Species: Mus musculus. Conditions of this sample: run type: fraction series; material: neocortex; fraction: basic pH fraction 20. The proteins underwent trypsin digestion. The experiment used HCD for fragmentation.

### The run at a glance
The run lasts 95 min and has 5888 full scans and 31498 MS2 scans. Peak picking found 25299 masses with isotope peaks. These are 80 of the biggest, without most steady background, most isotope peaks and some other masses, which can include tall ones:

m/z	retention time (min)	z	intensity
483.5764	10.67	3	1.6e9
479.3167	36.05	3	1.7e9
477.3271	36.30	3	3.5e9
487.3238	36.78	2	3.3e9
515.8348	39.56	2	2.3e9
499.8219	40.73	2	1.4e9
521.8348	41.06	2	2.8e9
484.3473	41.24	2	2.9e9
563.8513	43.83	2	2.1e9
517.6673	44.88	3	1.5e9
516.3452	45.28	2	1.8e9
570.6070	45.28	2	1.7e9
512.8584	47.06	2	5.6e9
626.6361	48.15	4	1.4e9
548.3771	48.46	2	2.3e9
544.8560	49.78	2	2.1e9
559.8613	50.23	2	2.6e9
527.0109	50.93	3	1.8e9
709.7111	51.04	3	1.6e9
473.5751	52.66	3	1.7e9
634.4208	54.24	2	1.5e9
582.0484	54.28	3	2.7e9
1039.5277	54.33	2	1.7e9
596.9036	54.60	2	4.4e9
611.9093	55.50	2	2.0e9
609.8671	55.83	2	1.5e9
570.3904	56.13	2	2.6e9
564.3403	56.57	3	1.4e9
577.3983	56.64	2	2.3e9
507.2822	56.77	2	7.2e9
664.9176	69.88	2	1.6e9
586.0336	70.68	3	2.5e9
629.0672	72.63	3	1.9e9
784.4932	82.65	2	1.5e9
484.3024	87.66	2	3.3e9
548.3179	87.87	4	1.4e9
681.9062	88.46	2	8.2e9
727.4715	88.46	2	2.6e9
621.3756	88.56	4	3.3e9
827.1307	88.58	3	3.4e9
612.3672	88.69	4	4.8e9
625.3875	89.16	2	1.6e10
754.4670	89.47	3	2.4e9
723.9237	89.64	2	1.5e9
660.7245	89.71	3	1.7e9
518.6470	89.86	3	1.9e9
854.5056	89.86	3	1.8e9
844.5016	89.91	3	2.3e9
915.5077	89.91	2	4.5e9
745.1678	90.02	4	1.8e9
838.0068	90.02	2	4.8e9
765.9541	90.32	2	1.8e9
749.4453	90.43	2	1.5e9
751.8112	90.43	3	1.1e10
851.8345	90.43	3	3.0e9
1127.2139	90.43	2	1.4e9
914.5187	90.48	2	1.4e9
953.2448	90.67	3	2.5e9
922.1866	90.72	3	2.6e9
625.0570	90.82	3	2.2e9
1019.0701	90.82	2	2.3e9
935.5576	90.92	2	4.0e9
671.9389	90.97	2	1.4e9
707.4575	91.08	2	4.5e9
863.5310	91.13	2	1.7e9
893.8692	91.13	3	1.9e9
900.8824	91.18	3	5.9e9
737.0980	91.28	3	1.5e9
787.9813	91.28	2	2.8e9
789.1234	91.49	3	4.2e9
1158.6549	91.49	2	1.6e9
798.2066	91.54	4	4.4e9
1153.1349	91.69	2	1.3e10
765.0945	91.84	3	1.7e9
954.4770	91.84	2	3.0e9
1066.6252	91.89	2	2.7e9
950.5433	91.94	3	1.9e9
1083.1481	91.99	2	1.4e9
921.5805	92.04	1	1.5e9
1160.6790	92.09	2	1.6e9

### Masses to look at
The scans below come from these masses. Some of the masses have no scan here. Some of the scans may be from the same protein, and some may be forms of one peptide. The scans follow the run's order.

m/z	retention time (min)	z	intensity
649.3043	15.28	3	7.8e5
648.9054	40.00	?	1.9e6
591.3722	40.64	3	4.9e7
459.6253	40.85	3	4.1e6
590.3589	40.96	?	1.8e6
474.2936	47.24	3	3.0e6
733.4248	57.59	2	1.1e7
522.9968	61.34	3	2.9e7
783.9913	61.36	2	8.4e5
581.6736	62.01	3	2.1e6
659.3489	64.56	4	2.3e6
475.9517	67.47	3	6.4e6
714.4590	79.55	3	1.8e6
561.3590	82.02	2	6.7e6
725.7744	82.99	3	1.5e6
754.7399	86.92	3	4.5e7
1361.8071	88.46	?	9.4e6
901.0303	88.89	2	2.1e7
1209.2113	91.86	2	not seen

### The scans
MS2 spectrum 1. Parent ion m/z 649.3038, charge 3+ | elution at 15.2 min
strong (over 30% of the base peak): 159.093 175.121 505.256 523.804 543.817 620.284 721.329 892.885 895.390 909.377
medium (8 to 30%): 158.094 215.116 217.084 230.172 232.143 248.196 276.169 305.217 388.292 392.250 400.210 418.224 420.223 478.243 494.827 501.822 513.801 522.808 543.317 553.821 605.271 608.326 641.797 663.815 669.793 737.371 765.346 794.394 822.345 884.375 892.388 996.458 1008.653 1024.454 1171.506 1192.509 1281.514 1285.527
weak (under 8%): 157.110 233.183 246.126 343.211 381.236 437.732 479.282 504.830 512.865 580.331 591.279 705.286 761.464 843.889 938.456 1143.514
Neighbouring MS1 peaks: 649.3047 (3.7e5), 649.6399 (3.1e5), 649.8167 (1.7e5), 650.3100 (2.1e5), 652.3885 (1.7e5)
Matches:
* (tmtpro)-SSEEGSRSSDDSWGR (99%)
Fragment ions: 175.121 (y1 +R), 232.143 (y2 +G), 418.224 (y3 +W), 505.256 (y4 +S), 620.284 (y5 +D), 822.345 (y7 +SD), 909.377 (y8 +S), 605.271 (y11++ +GSR), 669.793 (y12++ +E), 392.250 (b1 +(tmtpro)-S), 479.282 (b2 +S), 608.326 (b3 +E), 737.371 (b4 +E), 794.394 (b5 +G), 663.815 (b10++), 721.329 (b11++ +D), 157.110 (y1-H2O), 158.094 (y1-NH3), 215.116 (y2-NH3), 400.210 (y3-H2O), 1192.509 (y11-NH3), 580.331 (a3), 217.084 (internal SE), 159.093 (Imm-W), 305.217 (whole tag)

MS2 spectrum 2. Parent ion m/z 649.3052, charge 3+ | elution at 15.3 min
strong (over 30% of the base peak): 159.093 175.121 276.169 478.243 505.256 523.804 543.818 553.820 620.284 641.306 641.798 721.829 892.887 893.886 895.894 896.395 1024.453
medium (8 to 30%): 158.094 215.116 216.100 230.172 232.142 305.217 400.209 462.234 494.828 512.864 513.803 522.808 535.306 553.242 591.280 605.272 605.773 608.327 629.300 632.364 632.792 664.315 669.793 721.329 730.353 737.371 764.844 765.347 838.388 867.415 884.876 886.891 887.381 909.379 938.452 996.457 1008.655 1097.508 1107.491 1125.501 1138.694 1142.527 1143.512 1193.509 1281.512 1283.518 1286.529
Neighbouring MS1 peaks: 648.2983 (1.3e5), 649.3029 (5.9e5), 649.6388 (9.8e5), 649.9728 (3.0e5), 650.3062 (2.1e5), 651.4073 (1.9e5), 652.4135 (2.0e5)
The same precursor as scan 1 and at about the same time. Shared peaks include that scan's b11++, y1, y2, y4, y5, y8, y11++ and y12++.
Matches:
* (tmtpro)-SSEEGSRSSDDSWGR (99%)
Fragment ions: 175.121 (y1 +R), 232.142 (y2 +G), 505.256 (y4 +SW), 620.284 (y5 +D), 909.379 (y8 +SSD), 605.272 (y11++ +GSR), 669.793 (y12++ +E), 608.327 (b3 +(tmtpro)-SSE), 737.371 (b4 +E), 721.329 (b11++), 764.844 (b12++ +S), 158.094 (y1-NH3), 215.116 (y2-NH3), 159.093 (Imm-W), 305.217 (whole tag), 605.773 (y11++ isotope), 765.347 (b12++ isotope)

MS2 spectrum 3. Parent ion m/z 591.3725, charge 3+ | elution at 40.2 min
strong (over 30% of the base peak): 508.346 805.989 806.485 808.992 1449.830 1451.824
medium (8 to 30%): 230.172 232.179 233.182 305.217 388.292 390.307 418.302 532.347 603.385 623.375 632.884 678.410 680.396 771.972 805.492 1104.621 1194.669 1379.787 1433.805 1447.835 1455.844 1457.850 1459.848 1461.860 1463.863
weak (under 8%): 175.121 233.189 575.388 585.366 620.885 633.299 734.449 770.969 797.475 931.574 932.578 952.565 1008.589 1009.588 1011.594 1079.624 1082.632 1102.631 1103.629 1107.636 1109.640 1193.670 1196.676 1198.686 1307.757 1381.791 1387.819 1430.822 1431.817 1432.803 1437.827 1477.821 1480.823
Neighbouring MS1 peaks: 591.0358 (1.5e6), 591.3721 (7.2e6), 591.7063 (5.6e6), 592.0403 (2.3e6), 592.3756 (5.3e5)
Matches:
* (tmtpro)-LNAGK(tmtpro)GDGK(tmtpro) (99%)
Fragment ions: 508.346 (y2 +GK(tmtpro)), 623.375 (y3 +D), 680.396 (y4 +G), 585.366 (y6++ +GK(tmtpro)), 620.885 (y7++ +A), 418.302 (b1 +(tmtpro)-L), 532.347 (b2 +N), 603.385 (b3 +A), 632.884 (b7++), 390.307 (a1), 575.388 (a3), 305.217 (whole tag)

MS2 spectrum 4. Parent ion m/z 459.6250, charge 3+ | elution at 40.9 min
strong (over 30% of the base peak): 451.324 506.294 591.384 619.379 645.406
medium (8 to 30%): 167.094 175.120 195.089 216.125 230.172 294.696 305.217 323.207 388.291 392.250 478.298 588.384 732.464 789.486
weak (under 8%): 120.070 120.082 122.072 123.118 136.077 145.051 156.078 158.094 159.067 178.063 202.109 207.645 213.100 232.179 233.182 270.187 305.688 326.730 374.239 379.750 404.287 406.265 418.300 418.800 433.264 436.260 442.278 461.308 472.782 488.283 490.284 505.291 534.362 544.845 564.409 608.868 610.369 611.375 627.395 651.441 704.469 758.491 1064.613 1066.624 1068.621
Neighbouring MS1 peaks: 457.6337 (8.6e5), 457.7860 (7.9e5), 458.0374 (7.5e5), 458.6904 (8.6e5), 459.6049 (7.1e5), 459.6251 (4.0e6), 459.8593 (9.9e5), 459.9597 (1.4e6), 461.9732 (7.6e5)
Matches:
* (tmtpro)-SNLLGHK(tmtpro) (99%)
Fragment ions: 451.324 (y1 +K(tmtpro)), 588.384 (y2 +H), 294.696 (y2++), 645.406 (y3 +G), 323.207 (y3++), 758.491 (y4 +L), 379.750 (y4++), 392.250 (b1 +(tmtpro)-S), 506.294 (b2 +N), 619.379 (b3 +L), 732.464 (b4 +L), 789.486 (b5 +G), 627.395 (y3-H2O), 488.283 (b2-H2O), 478.298 (a2), 591.384 (a3), 704.469 (a4), 167.094 (internal GH-CO), 195.089 (internal GH), 305.217 (whole tag)

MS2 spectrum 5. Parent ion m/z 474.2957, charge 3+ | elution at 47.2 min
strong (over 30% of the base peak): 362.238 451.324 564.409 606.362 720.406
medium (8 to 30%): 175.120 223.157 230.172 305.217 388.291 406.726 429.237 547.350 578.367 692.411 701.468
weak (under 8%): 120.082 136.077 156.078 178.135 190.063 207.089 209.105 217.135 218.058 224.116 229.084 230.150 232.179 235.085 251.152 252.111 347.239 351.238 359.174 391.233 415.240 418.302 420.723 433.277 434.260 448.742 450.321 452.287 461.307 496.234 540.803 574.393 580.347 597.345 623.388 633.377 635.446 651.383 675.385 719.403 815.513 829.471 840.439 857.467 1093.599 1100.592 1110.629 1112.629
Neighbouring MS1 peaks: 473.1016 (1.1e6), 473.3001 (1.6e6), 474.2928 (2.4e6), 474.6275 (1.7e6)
Matches:
* (tmtpro)-GPFNHIK(tmtpro) (95%)
Fragment ions: 451.324 (y1 +K(tmtpro)), 564.409 (y2 +I), 701.468 (y3 +H), 351.238 (y3++), 815.513 (y4 +N), 362.238 (b1 +(tmtpro)-G), 606.362 (b3 +PF), 720.406 (b4 +N), 857.467 (b5 +H), 429.237 (b5++), 840.439 (b5-NH3), 420.723 (b5-NH3++), 578.367 (a3), 692.411 (a4), 829.471 (a5), 223.157 (internal HI-CO), 224.116 (internal NH-CO), 251.152 (internal HI), 252.111 (internal NH), 359.174 (internal PFN), 496.234 (internal PFNH), 120.082 (Imm-F), 305.217 (whole tag)

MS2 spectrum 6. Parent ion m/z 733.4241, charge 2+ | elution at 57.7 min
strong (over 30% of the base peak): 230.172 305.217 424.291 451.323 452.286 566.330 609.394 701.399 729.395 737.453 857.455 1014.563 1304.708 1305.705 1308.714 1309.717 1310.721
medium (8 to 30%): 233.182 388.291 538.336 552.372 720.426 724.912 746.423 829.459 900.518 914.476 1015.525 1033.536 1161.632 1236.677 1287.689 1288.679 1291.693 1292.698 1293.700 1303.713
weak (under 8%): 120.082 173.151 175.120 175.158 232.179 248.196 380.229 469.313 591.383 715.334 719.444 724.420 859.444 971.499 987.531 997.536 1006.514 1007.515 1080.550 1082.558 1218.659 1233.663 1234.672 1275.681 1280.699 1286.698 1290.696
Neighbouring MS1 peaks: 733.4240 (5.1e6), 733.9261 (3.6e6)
Matches:
* (tmtpro)-FNYQGTK(tmtpro) (99%)
Fragment ions: 451.323 (y1 +K(tmtpro)), 552.372 (y2 +T), 609.394 (y3 +G), 737.453 (y4 +Q), 900.518 (y5 +Y), 1014.563 (y6 +N), 452.286 (b1 +(tmtpro)-F), 566.330 (b2 +N), 729.395 (b3 +Y), 857.455 (b4 +Q), 914.476 (b5 +G), 1015.525 (b6 +T), 591.383 (y3-H2O), 719.444 (y4-H2O), 720.426 (y4-NH3), 997.536 (y6-NH3), 424.291 (a1), 538.336 (a2), 701.399 (a3), 829.459 (a4), 987.531 (a6), 724.420 (parent-H2O++), 724.912 (parent-NH3++), 120.082 (Imm-F), 305.217 (whole tag)

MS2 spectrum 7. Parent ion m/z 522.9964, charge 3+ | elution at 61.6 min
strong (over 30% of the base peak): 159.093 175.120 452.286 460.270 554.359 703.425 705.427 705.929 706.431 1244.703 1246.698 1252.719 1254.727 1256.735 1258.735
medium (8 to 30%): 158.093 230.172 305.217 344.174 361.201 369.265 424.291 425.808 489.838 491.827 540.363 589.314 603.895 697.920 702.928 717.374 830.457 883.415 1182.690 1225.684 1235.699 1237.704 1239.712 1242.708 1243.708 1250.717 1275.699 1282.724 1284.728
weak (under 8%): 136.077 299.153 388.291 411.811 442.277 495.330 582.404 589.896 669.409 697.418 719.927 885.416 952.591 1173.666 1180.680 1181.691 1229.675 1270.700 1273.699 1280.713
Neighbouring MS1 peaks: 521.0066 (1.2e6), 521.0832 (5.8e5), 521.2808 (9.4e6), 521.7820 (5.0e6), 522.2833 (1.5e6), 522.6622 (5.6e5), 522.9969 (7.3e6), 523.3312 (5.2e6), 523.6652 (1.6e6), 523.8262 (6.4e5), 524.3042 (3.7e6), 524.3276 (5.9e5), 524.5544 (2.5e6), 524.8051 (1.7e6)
Matches:
* (tmtpro)-K(tmtpro)IQEVWR (99%)
Fragment ions: 175.120 (y1 +R), 361.201 (y2 +W), 460.270 (y3 +V), 589.314 (y4 +E), 717.374 (y5 +Q), 830.457 (y6 +I), 369.265 (b1++ +(tmtpro)-K(tmtpro)), 425.808 (b2++ +I), 489.838 (b3++ +Q), 554.359 (b4++ +E), 603.895 (b5++ +V), 158.093 (y1-NH3), 344.174 (y2-NH3), 159.093 (Imm-W), 305.217 (whole tag)

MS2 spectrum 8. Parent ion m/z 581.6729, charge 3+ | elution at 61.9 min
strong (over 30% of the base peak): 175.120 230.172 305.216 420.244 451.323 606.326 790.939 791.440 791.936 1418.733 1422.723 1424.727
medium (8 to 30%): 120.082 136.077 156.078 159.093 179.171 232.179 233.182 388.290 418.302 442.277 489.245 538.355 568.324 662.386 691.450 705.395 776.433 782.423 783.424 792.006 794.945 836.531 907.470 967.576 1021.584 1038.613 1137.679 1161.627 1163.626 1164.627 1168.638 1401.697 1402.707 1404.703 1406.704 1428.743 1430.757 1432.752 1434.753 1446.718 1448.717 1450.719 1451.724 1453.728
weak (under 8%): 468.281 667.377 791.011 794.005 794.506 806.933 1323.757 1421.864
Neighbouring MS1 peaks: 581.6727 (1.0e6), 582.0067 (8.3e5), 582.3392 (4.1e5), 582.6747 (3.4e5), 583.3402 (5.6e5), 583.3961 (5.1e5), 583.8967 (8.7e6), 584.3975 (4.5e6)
Matches:
* (tmtpro)-DWVAMQTK(tmtpro)R (99%)
Fragment ions: 175.120 (y1 +R), 836.531 (y4 +QTK(tmtpro)), 967.576 (y5 +M), 1038.613 (y6 +A), 1137.679 (y7 +V), 1323.757 (y8 +W), 662.386 (y8++), 420.244 (b1 +(tmtpro)-D), 606.326 (b2 +W), 705.395 (b3 +V), 776.433 (b4 +A), 907.470 (b5 +M), 691.450 (y3-NH3), 1021.584 (y6-NH3), 159.093 (Imm-W), 305.216 (whole tag)

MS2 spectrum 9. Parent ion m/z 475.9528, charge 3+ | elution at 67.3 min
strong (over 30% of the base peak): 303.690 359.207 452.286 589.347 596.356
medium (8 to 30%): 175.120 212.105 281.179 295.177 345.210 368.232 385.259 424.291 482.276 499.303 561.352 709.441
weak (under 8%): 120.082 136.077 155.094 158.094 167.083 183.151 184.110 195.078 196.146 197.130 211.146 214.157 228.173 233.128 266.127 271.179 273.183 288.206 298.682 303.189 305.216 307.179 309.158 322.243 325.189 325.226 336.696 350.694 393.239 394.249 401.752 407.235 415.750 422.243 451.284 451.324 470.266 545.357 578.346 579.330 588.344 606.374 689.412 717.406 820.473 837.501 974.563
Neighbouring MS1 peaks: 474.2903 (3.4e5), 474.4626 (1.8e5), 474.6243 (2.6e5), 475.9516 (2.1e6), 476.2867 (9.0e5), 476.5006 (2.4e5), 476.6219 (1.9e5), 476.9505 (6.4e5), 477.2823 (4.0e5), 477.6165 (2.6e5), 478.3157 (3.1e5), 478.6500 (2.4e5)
Matches:
* (tmtpro)-FHQIPNPLR (99%)
Fragment ions: 175.120 (y1 +R), 288.206 (y2 +L), 385.259 (y3 +P), 499.303 (y4 +N), 596.356 (y5 +P), 298.682 (y5++), 709.441 (y6 +I), 837.501 (y7 +Q), 974.563 (y8 +H), 452.286 (b1 +(tmtpro)-F), 589.347 (b2 +H), 295.177 (b2++), 717.406 (b3 +Q), 359.207 (b3++), 415.750 (b4++ +I), 158.094 (y1-NH3), 271.179 (y2-NH3), 368.232 (y3-NH3), 482.276 (y4-NH3), 579.330 (y5-NH3), 820.473 (y7-NH3), 350.694 (b3-NH3++), 407.235 (b4-NH3++), 424.291 (a1), 561.352 (a2), 689.412 (a3), 183.151 (internal IP-CO), 184.110 (internal PN-CO), 211.146 (internal IP), 212.105 (internal PN), 266.127 (internal HQ), 309.158 (internal PNP), 325.189 (internal IPN), 422.243 (internal IPNP), 120.082 (Imm-F), 305.216 (whole tag)

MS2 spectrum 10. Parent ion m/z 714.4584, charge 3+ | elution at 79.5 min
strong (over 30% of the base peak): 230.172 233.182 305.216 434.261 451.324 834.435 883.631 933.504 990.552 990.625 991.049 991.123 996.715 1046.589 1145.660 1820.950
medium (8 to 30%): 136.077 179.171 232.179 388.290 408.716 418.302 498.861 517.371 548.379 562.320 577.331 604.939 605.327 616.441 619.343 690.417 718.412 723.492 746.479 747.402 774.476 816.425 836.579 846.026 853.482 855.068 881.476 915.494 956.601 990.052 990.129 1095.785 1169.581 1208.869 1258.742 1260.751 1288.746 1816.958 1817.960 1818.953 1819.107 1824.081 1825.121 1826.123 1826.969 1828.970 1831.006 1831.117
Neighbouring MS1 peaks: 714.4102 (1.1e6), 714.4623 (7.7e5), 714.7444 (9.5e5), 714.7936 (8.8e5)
Matches:
* (tmtpro)-EQGQSVLVLK(tmtpro)K(tmtpro) (99%)
Fragment ions: 451.324 (y1 +K(tmtpro)), 883.631 (y2 +K(tmtpro)), 996.715 (y3 +L), 498.861 (y3++), 1095.785 (y4 +V), 1208.869 (y5 +L), 604.939 (y5++), 434.261 (b1 +(tmtpro)-E), 562.320 (b2 +Q), 619.343 (b3 +G), 747.402 (b4 +Q), 834.435 (b5 +S), 933.504 (b6 +V), 1046.589 (b7 +L), 1145.660 (b8 +V), 1258.742 (b9 +L), 846.026 (b10++ +K(tmtpro)), 816.425 (b5-H2O), 915.494 (b6-H2O), 305.216 (whole tag)

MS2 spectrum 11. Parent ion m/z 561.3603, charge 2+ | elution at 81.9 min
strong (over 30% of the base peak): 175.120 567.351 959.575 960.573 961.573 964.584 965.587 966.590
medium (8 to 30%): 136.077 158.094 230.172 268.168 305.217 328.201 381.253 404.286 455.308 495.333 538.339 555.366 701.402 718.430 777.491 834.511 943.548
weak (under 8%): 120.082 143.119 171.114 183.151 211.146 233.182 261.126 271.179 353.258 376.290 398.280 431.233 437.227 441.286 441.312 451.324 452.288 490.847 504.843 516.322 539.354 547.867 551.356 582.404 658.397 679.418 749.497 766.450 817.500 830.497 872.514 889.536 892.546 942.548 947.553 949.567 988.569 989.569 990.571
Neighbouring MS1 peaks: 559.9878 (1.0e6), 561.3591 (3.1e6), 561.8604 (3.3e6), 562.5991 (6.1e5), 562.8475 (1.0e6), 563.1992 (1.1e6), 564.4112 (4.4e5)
Matches:
* (tmtpro)-VYPLGLR (99%)
Fragment ions: 175.120 (y1 +R), 555.366 (y5), 718.430 (y6 +Y), 404.286 (b1 +(tmtpro)-V), 567.351 (b2 +Y), 777.491 (b4 +PL), 834.511 (b5 +G), 158.094 (y1-NH3), 271.179 (y2-NH3), 328.201 (y3-NH3), 441.286 (y4-NH3), 538.339 (y5-NH3), 701.402 (y6-NH3), 376.290 (a1), 539.354 (a2), 749.497 (a4), 268.168 (internal PLG), 381.253 (internal PLGL), 431.233 (internal YPLG), 136.077 (Imm-Y), 305.217 (whole tag)

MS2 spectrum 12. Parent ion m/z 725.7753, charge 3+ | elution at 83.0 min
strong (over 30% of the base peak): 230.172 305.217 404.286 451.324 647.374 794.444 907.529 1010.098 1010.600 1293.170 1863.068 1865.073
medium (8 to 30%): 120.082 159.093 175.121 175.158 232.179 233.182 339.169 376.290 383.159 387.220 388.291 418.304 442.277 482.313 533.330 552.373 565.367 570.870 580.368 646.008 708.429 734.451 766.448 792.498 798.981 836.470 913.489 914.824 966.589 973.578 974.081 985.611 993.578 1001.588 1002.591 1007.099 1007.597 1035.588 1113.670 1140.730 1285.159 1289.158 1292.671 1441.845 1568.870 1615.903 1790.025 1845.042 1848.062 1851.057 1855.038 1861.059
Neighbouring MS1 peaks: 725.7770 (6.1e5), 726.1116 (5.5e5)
Matches:
* (tmtpro)-VENFIQK(tmtpro)QEK(tmtpro) (99%)
Fragment ions: 451.324 (y1 +K(tmtpro)), 580.368 (y2 +E), 708.429 (y3 +Q), 1140.730 (y4 +K(tmtpro)), 570.870 (y4++), 404.286 (b1 +(tmtpro)-V), 533.330 (b2 +E), 647.374 (b3 +N), 794.444 (b4 +F), 907.529 (b5 +I), 1035.588 (b6 +Q), 734.451 (b7++ +K(tmtpro)), 376.290 (a1), 766.448 (a4), 1007.597 (a6), 120.082 (Imm-F), 305.217 (whole tag)

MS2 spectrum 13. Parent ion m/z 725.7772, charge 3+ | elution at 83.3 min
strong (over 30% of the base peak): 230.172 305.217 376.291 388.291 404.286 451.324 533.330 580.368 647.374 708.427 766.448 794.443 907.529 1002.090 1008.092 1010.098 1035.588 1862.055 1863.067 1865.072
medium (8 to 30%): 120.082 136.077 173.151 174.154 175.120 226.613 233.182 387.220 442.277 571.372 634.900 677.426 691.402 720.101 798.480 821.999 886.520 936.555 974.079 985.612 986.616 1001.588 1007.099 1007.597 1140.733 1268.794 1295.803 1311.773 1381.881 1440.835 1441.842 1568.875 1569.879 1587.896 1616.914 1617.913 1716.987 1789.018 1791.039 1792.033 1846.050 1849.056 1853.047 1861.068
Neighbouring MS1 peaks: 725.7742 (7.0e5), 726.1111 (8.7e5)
The same precursor as scan 12 and at about the same time. Recurring here: that scan's b3, b4, b5, b6, y1, y2, y3 and y4.
Matches:
* (tmtpro)-VENFIQK(tmtpro)QEK(tmtpro) (99%)
Fragment ions: 451.324 (y1 +K(tmtpro)), 580.368 (y2 +E), 708.427 (y3 +Q), 1140.733 (y4 +K(tmtpro)), 1268.794 (y5 +Q), 634.900 (y5++), 1381.881 (y6 +I), 821.999 (y8++ +NF), 886.520 (y9++ +E), 404.286 (b1 +(tmtpro)-V), 533.330 (b2 +E), 647.374 (b3 +N), 794.443 (b4 +F), 907.529 (b5 +I), 1035.588 (b6 +Q), 798.480 (b8++ +K(tmtpro)Q), 691.402 (y3-NH3), 376.291 (a1), 766.448 (a4), 1007.597 (a6), 720.101 (parent-NH3+++), 120.082 (Imm-F), 305.217 (whole tag)

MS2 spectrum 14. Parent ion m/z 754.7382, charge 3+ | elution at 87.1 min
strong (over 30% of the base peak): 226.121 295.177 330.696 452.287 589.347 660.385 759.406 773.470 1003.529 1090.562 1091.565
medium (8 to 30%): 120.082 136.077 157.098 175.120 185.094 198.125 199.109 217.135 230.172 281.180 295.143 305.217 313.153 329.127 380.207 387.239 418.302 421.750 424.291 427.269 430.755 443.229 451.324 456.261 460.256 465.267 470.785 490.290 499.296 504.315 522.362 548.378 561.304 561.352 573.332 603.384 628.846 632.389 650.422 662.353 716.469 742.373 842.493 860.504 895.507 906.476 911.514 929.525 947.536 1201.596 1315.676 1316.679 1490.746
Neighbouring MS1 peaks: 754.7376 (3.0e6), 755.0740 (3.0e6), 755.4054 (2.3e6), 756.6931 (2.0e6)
Matches:
* (tmtpro)-FHALSSPQSPFPTTPTSR (99%)
Fragment ions: 175.120 (y1 +R), 460.256 (y4 +PTS), 561.304 (y5 +T), 662.353 (y6 +T), 759.406 (y7 +P), 380.207 (y7++), 906.476 (y8 +F), 1003.529 (y9 +P), 1090.562 (y10 +S), 1315.676 (y12 +PQ), 452.287 (b1 +(tmtpro)-F), 589.347 (b2 +H), 295.177 (b2++), 660.385 (b3 +A), 330.696 (b3++), 773.470 (b4 +L), 387.239 (b4++), 860.504 (b5 +S), 430.755 (b5++), 947.536 (b6 +S), 443.229 (y4-NH3), 742.373 (y7-NH3), 1201.596 (y11-NH3), 842.493 (b5-H2O), 421.750 (b5-H2O++), 929.525 (b6-H2O), 465.267 (b6-H2O++), 424.291 (a1), 561.352 (a2), 632.389 (a3), 157.098 (internal SP-CO), 185.094 (internal SP), 198.125 (internal PQ-CO), 199.109 (internal PT), 226.121 (internal PQ), 295.143 (internal SPQ-H2O), 313.153 (internal SPQ), 120.082 (Imm-F), 305.217 (whole tag), 1091.565 (y10 isotope), 1316.679 (y12 isotope)

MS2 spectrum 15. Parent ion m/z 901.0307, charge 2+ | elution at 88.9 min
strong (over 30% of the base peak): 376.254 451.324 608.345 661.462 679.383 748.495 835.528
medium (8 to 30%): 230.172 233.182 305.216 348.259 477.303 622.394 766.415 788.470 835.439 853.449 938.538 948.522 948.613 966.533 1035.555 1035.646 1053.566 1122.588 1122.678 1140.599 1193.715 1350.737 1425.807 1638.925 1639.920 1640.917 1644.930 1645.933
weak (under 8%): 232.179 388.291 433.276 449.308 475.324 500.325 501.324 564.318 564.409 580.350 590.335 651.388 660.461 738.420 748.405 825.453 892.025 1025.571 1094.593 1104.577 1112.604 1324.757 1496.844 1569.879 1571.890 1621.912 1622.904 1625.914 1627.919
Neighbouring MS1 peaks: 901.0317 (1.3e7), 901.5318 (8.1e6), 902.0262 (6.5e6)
Matches:
* (tmtpro)-ATMASSLSSPLK(tmtpro) (99%)
Fragment ions: 451.324 (y1 +K(tmtpro)), 564.409 (y2 +L), 661.462 (y3 +P), 748.495 (y4 +S), 835.528 (y5 +S), 948.613 (y6 +L), 1035.646 (y7 +S), 1122.678 (y8 +S), 1193.715 (y9 +A), 1324.757 (y10 +M), 1425.807 (y11 +T), 376.254 (b1 +(tmtpro)-A), 477.303 (b2 +T), 608.345 (b3 +M), 679.383 (b4 +A), 766.415 (b5 +S), 853.449 (b6 +S), 966.533 (b7 +L), 1053.566 (b8 +S), 1140.599 (b9 +S), 1350.737 (b11 +PL), 590.335 (b3-H2O), 748.405 (b5-H2O), 835.439 (b6-H2O), 948.522 (b7-H2O), 1035.555 (b8-H2O), 1122.588 (b9-H2O), 348.259 (a1), 449.308 (a2), 580.350 (a3), 651.388 (a4), 738.420 (a5), 825.453 (a6), 938.538 (a7), 1025.571 (a8), 1112.604 (a9), 892.025 (parent-H2O++), 305.216 (whole tag)

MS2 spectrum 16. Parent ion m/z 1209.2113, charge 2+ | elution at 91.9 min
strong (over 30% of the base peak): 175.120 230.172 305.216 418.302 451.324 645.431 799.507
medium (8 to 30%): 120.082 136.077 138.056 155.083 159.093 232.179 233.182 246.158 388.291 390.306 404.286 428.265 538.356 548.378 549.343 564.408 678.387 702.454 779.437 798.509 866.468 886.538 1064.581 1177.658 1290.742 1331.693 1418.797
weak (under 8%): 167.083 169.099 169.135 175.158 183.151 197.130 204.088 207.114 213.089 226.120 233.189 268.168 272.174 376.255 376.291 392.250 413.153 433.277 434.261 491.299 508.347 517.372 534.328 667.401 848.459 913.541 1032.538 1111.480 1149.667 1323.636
Matches:
* (tmtpro)-IMETSPTLLQISPGPPK(tmtpro) (99%)
Fragment ions: 451.324 (y1 +K(tmtpro)), 548.378 (y2 +P), 645.431 (y3 +P), 702.454 (y4 +G), 799.507 (y5 +P), 886.538 (y6 +S), 418.302 (b1 +(tmtpro)-I), 549.343 (b2 +M), 678.387 (b3 +E), 779.437 (b4 +T), 866.468 (b5 +S), 1064.581 (b7 +PT), 1177.658 (b8 +L), 1290.742 (b9 +L), 1418.797 (b10 +Q), 848.459 (b5-H2O), 390.306 (a1), 1149.667 (a8), 155.083 (internal PG), 305.216 (whole tag)

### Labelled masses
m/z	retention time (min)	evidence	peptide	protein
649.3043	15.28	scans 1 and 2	(tmtpro)-SSEEGSRSSDDSWGR	Rab11fip5
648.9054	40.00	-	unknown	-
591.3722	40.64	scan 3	(tmtpro)-LNAGK(tmtpro)GDGK(tmtpro)	Sipa1l1
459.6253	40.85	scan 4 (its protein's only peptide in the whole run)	(tmtpro)-SNLLGHK(tmtpro)	Usp8 (rests on one peptide)
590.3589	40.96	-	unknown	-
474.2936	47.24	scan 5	(tmtpro)-GPFNHIK(tmtpro)	Kcnh7
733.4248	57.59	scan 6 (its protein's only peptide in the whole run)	(tmtpro)-FNYQGTK(tmtpro)	Ncln (rests on one peptide)
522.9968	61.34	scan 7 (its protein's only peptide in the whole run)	(tmtpro)-K(tmtpro)IQEVWR	Pdpk1 (rests on one peptide)
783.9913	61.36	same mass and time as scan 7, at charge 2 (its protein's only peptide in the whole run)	(tmtpro)-K(tmtpro)IQEVWR	Pdpk1 (rests on one peptide)
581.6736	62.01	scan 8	(tmtpro)-DWVAMQTK(tmtpro)R	Cox4i1
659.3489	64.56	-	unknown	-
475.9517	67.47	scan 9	(tmtpro)-FHQIPNPLR	Kcnh7 (or a close relative)
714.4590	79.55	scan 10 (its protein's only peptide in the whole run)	(tmtpro)-EQGQSVLVLK(tmtpro)K(tmtpro)	Rapgef5 (rests on one peptide)
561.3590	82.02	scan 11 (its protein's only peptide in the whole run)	(tmtpro)-VYPLGLR	Plcd3 (rests on one peptide)
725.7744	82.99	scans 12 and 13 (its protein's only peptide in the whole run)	(tmtpro)-VENFIQK(tmtpro)QEK(tmtpro)	Pitpnb (rests on one peptide)
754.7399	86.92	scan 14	(tmtpro)-FHALSSPQSPFPTTPTSR	Sipa1l1
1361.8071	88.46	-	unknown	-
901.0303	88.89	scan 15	(tmtpro)-ATMASSLSSPLK(tmtpro)	Ank3
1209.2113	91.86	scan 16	(tmtpro)-IMETSPTLLQISPGPPK(tmtpro)	Rab11fip5

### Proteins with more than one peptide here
- Scans 1, 2 and 16: 2 peptides of Rab11 family-interacting protein 5 (Rab11fip5, Q8R361). These scans cover residues 375-389 and 629-645 of its 645 residues.
- Scans 3 and 14: 2 peptides of Signal-induced proliferation-associated 1-like protein 1 (Sipa1l1, Q8C0T5). These scans cover residues 1093-1101 and 1539-1556 of its 1782 residues.
- Scans 5 and 9: 2 peptides of Voltage-gated inwardly rectifying potassium channel KCNH7 (Kcnh7, Q9ER47). These scans cover residues 305-311 and 689-697 of its 1195 residues. 1 of the peptides could also come from a close relative.